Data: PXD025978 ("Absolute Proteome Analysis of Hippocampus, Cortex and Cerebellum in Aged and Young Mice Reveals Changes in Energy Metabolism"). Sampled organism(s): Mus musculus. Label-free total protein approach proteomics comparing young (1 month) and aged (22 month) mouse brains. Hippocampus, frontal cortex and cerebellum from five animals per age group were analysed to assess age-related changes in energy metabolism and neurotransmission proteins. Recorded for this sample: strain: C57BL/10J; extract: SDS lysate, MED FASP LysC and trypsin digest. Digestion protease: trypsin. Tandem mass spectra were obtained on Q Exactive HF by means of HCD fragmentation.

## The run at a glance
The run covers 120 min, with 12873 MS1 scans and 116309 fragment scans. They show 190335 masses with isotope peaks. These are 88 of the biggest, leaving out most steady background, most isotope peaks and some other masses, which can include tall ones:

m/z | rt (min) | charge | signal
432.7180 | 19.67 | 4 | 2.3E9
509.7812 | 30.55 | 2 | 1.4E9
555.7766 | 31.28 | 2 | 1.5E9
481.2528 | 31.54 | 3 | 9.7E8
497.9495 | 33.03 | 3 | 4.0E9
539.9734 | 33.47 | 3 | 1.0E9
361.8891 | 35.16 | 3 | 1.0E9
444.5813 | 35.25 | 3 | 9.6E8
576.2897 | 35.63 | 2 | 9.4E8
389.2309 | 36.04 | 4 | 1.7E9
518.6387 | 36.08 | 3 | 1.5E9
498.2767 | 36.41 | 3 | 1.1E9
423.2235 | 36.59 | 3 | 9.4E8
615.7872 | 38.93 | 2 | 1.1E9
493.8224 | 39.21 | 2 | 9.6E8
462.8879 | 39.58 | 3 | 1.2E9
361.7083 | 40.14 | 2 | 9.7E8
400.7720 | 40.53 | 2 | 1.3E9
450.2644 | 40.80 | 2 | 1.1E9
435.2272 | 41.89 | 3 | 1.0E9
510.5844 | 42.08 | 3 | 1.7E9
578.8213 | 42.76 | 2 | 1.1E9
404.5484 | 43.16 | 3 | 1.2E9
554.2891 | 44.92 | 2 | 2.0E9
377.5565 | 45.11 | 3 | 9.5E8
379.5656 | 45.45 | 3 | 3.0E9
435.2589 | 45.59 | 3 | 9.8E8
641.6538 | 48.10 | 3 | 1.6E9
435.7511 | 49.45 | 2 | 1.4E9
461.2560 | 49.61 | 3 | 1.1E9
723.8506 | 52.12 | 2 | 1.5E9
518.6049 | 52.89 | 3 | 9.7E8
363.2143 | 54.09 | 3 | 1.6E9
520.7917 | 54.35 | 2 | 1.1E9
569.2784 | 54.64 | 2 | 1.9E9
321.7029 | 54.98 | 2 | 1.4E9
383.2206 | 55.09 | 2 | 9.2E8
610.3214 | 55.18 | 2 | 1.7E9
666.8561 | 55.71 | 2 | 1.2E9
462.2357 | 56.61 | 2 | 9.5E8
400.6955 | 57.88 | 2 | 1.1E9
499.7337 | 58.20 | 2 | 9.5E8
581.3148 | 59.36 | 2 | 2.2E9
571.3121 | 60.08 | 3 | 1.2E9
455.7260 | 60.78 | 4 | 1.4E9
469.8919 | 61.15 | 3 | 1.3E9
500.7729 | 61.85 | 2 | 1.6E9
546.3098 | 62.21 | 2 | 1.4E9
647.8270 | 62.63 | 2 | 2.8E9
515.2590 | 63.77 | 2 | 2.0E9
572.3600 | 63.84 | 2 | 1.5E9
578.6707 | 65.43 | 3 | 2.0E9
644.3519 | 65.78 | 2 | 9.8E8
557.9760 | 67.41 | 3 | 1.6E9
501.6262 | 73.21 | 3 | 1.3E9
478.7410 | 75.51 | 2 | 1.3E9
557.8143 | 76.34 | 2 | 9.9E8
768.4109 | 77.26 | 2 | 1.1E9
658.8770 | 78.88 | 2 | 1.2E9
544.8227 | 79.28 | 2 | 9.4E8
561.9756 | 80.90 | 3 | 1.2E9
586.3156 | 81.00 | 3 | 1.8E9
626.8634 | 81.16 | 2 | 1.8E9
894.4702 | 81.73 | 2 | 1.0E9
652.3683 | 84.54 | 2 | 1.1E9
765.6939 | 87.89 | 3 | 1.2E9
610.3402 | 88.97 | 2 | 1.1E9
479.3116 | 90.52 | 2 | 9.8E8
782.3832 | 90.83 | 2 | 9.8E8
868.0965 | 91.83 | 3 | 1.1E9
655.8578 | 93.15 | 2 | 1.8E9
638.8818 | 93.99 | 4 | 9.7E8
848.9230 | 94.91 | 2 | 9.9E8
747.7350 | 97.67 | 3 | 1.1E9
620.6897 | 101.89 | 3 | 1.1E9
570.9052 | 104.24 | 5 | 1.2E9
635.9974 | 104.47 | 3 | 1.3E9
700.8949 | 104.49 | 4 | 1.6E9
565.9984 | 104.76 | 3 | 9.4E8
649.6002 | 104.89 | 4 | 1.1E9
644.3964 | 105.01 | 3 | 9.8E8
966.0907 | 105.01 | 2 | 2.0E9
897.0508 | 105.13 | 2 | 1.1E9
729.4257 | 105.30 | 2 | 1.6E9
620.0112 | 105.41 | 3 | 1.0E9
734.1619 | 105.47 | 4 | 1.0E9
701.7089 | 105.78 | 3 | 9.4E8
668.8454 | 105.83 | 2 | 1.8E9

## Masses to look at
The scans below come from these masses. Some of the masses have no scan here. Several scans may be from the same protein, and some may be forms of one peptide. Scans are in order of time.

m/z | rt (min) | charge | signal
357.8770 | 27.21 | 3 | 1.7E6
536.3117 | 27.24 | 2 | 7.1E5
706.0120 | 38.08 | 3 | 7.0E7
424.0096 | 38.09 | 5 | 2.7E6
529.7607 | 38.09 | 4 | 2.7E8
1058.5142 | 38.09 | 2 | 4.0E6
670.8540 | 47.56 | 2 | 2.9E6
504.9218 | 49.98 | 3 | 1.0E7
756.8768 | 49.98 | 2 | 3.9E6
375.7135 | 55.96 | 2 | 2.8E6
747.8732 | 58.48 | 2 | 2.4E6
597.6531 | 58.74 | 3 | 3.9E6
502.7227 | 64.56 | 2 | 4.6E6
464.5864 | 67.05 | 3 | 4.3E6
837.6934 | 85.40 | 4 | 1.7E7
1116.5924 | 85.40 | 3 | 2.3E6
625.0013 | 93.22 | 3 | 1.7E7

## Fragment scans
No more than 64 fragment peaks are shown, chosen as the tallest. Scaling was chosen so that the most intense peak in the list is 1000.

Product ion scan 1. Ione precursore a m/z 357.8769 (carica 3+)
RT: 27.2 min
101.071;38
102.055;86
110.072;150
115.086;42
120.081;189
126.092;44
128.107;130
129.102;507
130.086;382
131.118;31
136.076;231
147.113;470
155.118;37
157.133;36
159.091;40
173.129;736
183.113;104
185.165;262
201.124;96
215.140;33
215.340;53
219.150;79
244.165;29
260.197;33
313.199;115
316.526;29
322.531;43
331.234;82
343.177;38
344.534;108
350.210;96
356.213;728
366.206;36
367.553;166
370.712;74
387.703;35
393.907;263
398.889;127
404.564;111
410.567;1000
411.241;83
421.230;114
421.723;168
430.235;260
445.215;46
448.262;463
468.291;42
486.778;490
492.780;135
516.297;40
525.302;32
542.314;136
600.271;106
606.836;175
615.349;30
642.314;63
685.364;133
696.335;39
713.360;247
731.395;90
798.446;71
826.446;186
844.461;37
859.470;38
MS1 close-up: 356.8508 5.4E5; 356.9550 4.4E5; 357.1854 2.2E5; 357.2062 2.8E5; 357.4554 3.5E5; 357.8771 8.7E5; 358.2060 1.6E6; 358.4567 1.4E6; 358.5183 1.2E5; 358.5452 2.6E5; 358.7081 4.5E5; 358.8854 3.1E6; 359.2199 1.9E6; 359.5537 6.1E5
Best candidate: VLQERDALK [firm, 99%]
Interpreted peaks:
m/z 101.071: imm Q
m/z 102.055: imm E
m/z 129.102: y1-H2O
m/z 130.086: y1-NH3
m/z 147.113: y1
m/z 185.165: a2
m/z 260.197: y2
m/z 331.234: y3
m/z 366.206: y6++
m/z 421.230: y7-H2O++
m/z 421.723: y7-NH3++
m/z 430.235: y7++
m/z 486.778: y8++
m/z 859.470: y7

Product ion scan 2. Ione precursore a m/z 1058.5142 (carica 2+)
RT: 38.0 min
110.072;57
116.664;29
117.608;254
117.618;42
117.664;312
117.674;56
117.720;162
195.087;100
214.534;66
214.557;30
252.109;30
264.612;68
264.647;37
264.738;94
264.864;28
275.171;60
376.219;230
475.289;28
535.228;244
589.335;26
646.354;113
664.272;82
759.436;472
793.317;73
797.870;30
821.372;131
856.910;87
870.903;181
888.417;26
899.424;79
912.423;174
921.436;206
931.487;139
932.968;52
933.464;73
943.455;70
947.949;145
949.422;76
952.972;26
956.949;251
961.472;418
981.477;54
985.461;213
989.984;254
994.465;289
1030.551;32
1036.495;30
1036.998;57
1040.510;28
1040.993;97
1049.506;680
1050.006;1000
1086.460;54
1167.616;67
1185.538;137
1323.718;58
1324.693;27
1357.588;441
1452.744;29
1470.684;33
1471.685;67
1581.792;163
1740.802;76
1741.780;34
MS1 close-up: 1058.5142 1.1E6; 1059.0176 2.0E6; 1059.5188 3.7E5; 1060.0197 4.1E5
Best candidate: HGGPADEERHVGDLGNVTAGK [firm, 99%]
Interpreted peaks:
m/z 110.072: imm H
m/z 195.087: b2
m/z 252.109: b3
m/z 275.171: y3
m/z 376.219: y4
m/z 475.289: y5
m/z 535.228: b6
m/z 589.335: y6
m/z 646.354: y7
m/z 664.272: b7
m/z 759.436: y8
m/z 793.317: b8
m/z 821.372: b16++
m/z 870.903: b17++
m/z 912.423: b18-H2O++
m/z 921.436: b18++
m/z 931.487: y10
m/z 932.968: y18++
m/z 933.464: y18++ isotope
m/z 947.949: b19-H2O++
m/z 949.422: b9
m/z 952.972: y19-NH3++
m/z 956.949: b19++
m/z 961.472: y19++
m/z 981.477: y20-NH3++
m/z 985.461: b20++
m/z 989.984: y20++
m/z 1030.551: y11
m/z 1049.506: parent-H2O++
m/z 1050.006: parent-NH3++
m/z 1086.460: b10
m/z 1167.616: y12
m/z 1185.538: b11
m/z 1323.718: y13
m/z 1357.588: b13
m/z 1452.744: y14
m/z 1470.684: b14
m/z 1581.792: y15
m/z 1740.802: b17

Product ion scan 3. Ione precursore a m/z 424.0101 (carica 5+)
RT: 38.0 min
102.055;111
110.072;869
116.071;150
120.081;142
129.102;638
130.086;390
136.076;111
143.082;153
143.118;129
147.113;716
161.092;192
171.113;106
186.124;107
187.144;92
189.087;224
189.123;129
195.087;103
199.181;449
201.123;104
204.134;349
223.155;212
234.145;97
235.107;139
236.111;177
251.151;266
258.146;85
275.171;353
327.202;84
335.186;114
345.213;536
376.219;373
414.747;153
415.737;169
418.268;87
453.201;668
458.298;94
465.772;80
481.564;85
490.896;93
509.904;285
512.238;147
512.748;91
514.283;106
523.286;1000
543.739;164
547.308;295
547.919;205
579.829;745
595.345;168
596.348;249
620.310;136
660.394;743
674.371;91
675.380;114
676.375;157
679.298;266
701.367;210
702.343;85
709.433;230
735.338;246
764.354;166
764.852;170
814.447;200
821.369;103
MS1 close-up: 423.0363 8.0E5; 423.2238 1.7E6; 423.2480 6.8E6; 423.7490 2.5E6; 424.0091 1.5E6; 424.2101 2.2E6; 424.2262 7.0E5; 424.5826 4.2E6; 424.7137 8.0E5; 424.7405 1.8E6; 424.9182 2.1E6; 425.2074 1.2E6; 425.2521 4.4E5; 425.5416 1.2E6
Same neutral mass as scan 2, at another charge and at about the same time. The peaks in common include scan 2's b2, b16++, y3 and y4.
Best candidate: HGGPADEERHVGDLGNVTAGK [firm, 99%]
Interpreted peaks:
m/z 102.055: imm E
m/z 110.072: imm H
m/z 129.102: y1-H2O
m/z 130.086: y1-NH3
m/z 147.113: y1
m/z 186.124: y2-H2O
m/z 195.087: b2
m/z 204.134: y2
m/z 258.146: y3-NH3
m/z 275.171: y3
m/z 376.219: y4
m/z 453.201: b13+++
m/z 490.896: b14+++
m/z 509.904: b15+++
m/z 543.739: b10++
m/z 547.919: b16+++
m/z 679.298: b13++
m/z 764.354: b15++
m/z 764.852: b15++ isotope
m/z 821.369: b16++

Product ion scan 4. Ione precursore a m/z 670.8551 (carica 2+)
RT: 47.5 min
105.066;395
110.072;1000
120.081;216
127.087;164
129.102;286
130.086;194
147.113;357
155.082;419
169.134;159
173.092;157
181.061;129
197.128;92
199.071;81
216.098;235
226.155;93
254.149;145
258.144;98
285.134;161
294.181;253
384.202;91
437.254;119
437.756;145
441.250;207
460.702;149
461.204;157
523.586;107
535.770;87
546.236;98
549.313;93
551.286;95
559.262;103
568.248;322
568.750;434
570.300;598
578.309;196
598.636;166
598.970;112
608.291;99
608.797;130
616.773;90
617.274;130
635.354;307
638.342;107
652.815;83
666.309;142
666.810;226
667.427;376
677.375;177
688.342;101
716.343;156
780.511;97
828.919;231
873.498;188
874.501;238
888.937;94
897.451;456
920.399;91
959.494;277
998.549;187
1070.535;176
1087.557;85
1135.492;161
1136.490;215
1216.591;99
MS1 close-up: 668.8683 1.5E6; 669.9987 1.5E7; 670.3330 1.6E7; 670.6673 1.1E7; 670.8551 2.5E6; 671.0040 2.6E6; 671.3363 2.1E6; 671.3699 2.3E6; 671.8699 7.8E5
Best candidate: GPVQGTIHFEQK [firm, 99%]
Interpreted peaks:
m/z 110.072: imm H
m/z 120.081: imm F
m/z 127.087: a2
m/z 129.102: y1-H2O
m/z 130.086: y1-NH3
m/z 147.113: y1
m/z 155.082: b2
m/z 226.155: a3
m/z 254.149: b3
m/z 258.144: y2-NH3
m/z 535.770: y9-NH3++
m/z 551.286: y4
m/z 635.354: b7-H2O
m/z 688.342: y5
m/z 959.494: y8
m/z 1070.535: y9-NH3
m/z 1087.557: y9

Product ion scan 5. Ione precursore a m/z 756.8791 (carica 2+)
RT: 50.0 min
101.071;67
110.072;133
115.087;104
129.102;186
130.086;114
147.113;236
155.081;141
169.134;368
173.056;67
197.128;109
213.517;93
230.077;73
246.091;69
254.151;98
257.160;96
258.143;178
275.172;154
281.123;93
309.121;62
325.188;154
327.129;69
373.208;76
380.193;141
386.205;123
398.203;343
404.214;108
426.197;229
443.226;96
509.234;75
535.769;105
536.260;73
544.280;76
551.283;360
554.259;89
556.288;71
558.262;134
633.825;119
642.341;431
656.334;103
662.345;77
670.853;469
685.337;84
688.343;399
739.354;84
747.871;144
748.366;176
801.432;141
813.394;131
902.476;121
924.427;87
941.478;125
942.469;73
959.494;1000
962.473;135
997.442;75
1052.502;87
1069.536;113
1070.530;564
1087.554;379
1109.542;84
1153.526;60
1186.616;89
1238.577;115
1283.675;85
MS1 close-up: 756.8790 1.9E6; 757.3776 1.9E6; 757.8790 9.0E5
Compared with scan 4, this peptide measures about 172.05 Da heavier. Shared peaks include that scan's y1, y4, y5, y8 and y9. Shifted by that mass: scan 4's b2 to 327.129 (b4 here), b3 to 426.197 (b5 here).
Best candidate: GDGPVQGTIHFEQK [firm, 99%]
Interpreted peaks:
m/z 101.071: imm Q
m/z 110.072: imm H
m/z 129.102: y1-H2O
m/z 130.086: y1-NH3
m/z 147.113: y1
m/z 155.081: internal GP
m/z 169.134: internal PV-CO
m/z 173.056: b2
m/z 197.128: internal PV
m/z 230.077: b3
m/z 254.151: internal GPV
m/z 257.160: y2-H2O
m/z 258.143: y2-NH3
m/z 275.172: y2
m/z 309.121: b4-H2O
m/z 325.188: internal PVQ
m/z 327.129: b4
m/z 386.205: y3-H2O
m/z 398.203: a5
m/z 404.214: y3
m/z 426.197: b5
m/z 443.226: y7-NH3++
m/z 535.769: y9-NH3++
m/z 544.280: y9++
m/z 551.283: y4
m/z 554.259: b6
m/z 633.825: y11-NH3++
m/z 642.341: y11++
m/z 662.345: y12-NH3++
m/z 670.853: y12++
m/z 688.343: y5
m/z 747.871: parent-H2O++
m/z 748.366: parent-NH3++
m/z 801.432: y6
m/z 902.476: y7
m/z 941.478: y8-H2O
m/z 942.469: y8-NH3
m/z 959.494: y8
m/z 962.473: b10
m/z 1069.536: y9-H2O
m/z 1070.530: y9-NH3
m/z 1087.554: y9
m/z 1109.542: b11
m/z 1186.616: y10
m/z 1238.577: b12
m/z 1283.675: y11

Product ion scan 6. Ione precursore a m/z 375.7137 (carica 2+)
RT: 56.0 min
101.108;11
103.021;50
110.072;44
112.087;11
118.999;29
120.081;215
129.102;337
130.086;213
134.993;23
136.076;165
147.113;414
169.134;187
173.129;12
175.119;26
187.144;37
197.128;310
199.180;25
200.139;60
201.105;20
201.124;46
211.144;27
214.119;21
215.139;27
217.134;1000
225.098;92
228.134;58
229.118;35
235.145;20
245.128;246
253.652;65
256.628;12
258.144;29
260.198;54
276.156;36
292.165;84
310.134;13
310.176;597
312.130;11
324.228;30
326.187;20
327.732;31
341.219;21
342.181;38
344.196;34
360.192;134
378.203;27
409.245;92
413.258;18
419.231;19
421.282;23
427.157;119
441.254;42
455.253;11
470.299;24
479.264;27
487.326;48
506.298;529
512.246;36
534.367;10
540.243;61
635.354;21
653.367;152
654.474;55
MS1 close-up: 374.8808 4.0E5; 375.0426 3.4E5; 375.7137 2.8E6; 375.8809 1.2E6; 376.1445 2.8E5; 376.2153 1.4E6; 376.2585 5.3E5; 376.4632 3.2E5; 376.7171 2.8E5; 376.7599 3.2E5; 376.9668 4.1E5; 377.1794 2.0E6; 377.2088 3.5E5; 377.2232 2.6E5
Best candidate: unassigned

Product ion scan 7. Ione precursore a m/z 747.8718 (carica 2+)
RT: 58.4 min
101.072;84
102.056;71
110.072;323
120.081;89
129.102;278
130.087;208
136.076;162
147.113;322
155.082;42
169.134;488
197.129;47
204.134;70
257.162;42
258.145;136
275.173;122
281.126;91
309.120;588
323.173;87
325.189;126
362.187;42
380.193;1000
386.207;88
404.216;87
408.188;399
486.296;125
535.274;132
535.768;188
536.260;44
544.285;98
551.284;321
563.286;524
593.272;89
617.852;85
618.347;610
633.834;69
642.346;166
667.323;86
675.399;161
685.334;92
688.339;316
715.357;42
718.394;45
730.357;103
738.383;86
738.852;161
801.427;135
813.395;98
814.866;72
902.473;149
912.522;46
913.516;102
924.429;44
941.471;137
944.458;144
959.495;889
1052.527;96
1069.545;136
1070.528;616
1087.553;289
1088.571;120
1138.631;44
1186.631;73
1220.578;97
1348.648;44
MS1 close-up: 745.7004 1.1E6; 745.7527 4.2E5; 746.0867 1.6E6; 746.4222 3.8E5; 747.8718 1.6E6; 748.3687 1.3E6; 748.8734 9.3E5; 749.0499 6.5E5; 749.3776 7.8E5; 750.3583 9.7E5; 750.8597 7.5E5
Compared with scan 5, this peptide measures about 18.01 Da lighter. Shared peaks include scan 5's y5, y6, y7, y8, y9, y9++, y10 and y11++. Moved by the same mass: scan 5's b4 to 309.120, b5 to 408.188, b10 to 944.458, b12 to 1220.578.
Best candidate: GD[-18.0106]GPVQGTIHFEQK [good, 85%]
Interpreted peaks:
m/z 101.072: imm Q
m/z 102.056: imm E
m/z 110.072: imm H
m/z 120.081: imm F
m/z 129.102: y1-H2O
m/z 130.087: y1-NH3
m/z 147.113: y1
m/z 155.082: internal GP
m/z 169.134: internal PV-CO
m/z 197.129: internal PV
m/z 257.162: y2-H2O
m/z 258.145: y2-NH3
m/z 275.173: y2
m/z 281.126: a4
m/z 309.120: b4
m/z 325.189: internal PVQ
m/z 380.193: a5
m/z 386.207: y3-H2O
m/z 404.216: y3
m/z 408.188: b5
m/z 535.274: y9-H2O++
m/z 535.768: y9-NH3++
m/z 544.285: y9++
m/z 551.284: y4
m/z 593.272: b7
m/z 633.834: y11-NH3++
m/z 642.346: y11++
m/z 688.339: y5
m/z 801.427: y6
m/z 902.473: y7
m/z 944.458: b10
m/z 959.495: y8
m/z 1069.545: y9-H2O
m/z 1070.528: y9-NH3
m/z 1087.553: y9
m/z 1186.631: y10
m/z 1220.578: b12
m/z 1348.648: b13

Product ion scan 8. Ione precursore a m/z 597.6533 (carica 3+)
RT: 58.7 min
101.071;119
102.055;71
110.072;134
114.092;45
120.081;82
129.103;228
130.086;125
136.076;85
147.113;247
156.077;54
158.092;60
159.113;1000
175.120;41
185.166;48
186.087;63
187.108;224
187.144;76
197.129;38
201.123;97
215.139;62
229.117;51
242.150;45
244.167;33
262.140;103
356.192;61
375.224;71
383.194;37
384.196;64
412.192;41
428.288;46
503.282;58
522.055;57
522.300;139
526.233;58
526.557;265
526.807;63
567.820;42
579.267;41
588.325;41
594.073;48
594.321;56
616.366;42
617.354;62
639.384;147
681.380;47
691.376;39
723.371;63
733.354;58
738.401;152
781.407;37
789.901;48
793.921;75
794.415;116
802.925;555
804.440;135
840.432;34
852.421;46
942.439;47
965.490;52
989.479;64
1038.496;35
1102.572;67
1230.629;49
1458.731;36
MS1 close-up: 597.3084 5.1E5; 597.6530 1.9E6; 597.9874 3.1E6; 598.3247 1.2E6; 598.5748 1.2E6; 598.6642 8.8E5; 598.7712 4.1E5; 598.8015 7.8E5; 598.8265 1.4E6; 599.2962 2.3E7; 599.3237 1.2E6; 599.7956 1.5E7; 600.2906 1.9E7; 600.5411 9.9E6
Best candidate: SVENQVRYAQIQLDK [firm, 99%]
Interpreted peaks:
m/z 101.071: imm Q
m/z 102.055: imm E
m/z 129.103: y1-H2O
m/z 130.086: y1-NH3
m/z 136.076: imm Y
m/z 147.113: y1
m/z 159.113: a2
m/z 187.108: b2
m/z 201.123: internal VE-CO
m/z 229.117: internal VE
m/z 242.150: internal QI
m/z 262.140: y2
m/z 375.224: y3
m/z 503.282: y4
m/z 567.820: y9++
m/z 616.366: y5
m/z 617.354: y10++
m/z 681.380: y11++
m/z 738.401: y12++
m/z 793.921: y13-H2O++
m/z 794.415: y13-NH3++
m/z 802.925: y13++

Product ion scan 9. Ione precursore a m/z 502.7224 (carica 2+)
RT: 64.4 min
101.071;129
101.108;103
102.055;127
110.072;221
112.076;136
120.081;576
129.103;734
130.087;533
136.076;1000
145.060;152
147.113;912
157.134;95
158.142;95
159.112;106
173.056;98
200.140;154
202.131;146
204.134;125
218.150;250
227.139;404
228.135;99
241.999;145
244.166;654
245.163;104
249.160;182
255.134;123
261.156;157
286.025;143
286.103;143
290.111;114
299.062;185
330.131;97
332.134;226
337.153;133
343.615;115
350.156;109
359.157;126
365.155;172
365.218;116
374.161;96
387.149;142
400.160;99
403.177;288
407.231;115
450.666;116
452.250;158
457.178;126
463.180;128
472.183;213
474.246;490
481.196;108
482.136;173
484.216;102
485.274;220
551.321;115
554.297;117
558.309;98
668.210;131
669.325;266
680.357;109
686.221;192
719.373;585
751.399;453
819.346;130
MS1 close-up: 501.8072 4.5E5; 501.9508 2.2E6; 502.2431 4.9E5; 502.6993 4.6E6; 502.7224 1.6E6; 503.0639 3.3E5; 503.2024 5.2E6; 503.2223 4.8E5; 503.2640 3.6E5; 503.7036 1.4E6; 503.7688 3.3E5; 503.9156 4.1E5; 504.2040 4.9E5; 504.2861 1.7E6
Best candidate: none found

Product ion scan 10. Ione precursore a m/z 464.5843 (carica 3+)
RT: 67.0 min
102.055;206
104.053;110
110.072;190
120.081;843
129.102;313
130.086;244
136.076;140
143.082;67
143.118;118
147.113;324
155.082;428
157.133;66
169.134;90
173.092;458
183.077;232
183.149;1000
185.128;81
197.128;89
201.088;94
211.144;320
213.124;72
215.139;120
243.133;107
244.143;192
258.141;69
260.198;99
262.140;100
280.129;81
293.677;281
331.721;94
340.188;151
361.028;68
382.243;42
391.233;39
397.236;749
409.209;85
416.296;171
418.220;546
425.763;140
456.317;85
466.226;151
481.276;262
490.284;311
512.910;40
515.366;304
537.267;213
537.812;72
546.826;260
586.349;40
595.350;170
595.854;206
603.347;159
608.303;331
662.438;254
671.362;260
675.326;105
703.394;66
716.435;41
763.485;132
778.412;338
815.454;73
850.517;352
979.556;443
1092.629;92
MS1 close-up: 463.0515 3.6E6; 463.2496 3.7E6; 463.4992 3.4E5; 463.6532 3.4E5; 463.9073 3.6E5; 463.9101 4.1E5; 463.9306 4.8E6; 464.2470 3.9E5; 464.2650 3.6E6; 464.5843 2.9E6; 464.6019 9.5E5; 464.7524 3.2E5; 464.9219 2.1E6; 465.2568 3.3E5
Best candidate: FRNPVGIAAGFDK [good, 90%]
Interpreted peaks:
m/z 120.081: imm F
m/z 129.102: y1-H2O
m/z 130.086: y1-NH3
m/z 147.113: y1
m/z 258.141: b4++
m/z 262.140: y2
m/z 409.209: y3
m/z 418.220: b3
m/z 466.226: y4
m/z 537.267: y5
m/z 608.303: y6
m/z 671.362: b6
m/z 778.412: y8

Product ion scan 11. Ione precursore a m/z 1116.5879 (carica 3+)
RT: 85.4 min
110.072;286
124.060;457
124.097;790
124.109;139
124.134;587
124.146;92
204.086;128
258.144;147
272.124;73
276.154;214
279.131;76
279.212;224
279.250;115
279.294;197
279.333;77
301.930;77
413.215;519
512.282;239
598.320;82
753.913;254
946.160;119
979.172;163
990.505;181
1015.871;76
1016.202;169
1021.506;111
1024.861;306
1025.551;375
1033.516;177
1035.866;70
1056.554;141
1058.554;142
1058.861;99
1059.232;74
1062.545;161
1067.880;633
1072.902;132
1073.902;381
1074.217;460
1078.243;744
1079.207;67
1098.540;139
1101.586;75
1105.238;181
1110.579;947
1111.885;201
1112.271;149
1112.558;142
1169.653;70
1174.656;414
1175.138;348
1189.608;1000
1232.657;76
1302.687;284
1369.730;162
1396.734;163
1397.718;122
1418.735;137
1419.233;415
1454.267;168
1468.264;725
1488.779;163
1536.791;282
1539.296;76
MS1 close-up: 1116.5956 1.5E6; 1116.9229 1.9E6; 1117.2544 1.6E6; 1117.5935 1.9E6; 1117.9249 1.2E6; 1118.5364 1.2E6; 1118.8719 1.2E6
Best candidate: DGVANVSIEDRVISLSGEHSIIGRTMVVHEK [good, 90%]
Interpreted peaks:
m/z 110.072: imm H
m/z 258.144: y2-H2O
m/z 272.124: b3
m/z 276.154: y2
m/z 413.215: y3
m/z 512.282: y4
m/z 753.913: y13++
m/z 990.505: y18++
m/z 1033.516: b20++
m/z 1056.554: y9
m/z 1059.232: y29+++
m/z 1078.243: y30+++
m/z 1110.579: parent-H2O+++
m/z 1169.653: y10
m/z 1174.656: y21++
m/z 1396.734: y25++
m/z 1418.735: b27++
m/z 1419.233: b27++ isotope
m/z 1468.264: b28++
m/z 1536.791: b29++

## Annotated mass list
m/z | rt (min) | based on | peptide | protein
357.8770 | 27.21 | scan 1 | VLQERDALK | Dhodh
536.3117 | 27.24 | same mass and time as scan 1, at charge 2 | VLQERDALK | Dhodh
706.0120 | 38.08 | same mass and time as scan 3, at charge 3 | HGGPADEERHVGDLGNVTAGK | Sod1
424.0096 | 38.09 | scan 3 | HGGPADEERHVGDLGNVTAGK | Sod1
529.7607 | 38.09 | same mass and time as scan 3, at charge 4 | HGGPADEERHVGDLGNVTAGK | Sod1
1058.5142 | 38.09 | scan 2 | HGGPADEERHVGDLGNVTAGK | Sod1
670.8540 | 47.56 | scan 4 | GPVQGTIHFEQK | Sod1
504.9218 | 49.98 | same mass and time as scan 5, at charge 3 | GDGPVQGTIHFEQK | Sod1
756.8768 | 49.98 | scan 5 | GDGPVQGTIHFEQK | Sod1
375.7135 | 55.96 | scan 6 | unlabelled | -
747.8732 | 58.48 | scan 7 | GD[-18.0106]GPVQGTIHFEQK | Sod1
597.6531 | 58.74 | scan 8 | SVENQVRYAQIQLDK | Becn1
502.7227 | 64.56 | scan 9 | unlabelled | -
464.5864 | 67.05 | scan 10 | FRNPVGIAAGFDK | Dhodh
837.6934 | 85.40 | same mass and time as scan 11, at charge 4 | DGVANVSIEDRVISLSGEHSIIGRTMVVHEK | Sod1
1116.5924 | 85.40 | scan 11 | DGVANVSIEDRVISLSGEHSIIGRTMVVHEK | Sod1
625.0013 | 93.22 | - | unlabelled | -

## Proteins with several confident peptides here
- Scans 1 and 10: 2 peptides of Dihydroorotate dehydrogenase (quinone), mitochondrial (Dhodh, O35435). These scans cover residues 87-99 and 236-244 of its 395 residues.
- Scans 2, 3, 4, 5, 7 and 11: 4 peptides of Superoxide dismutase [Cu-Zn] (Sod1, P08228). These scans cover residues 11-24 and 72-123 of its 154 residues.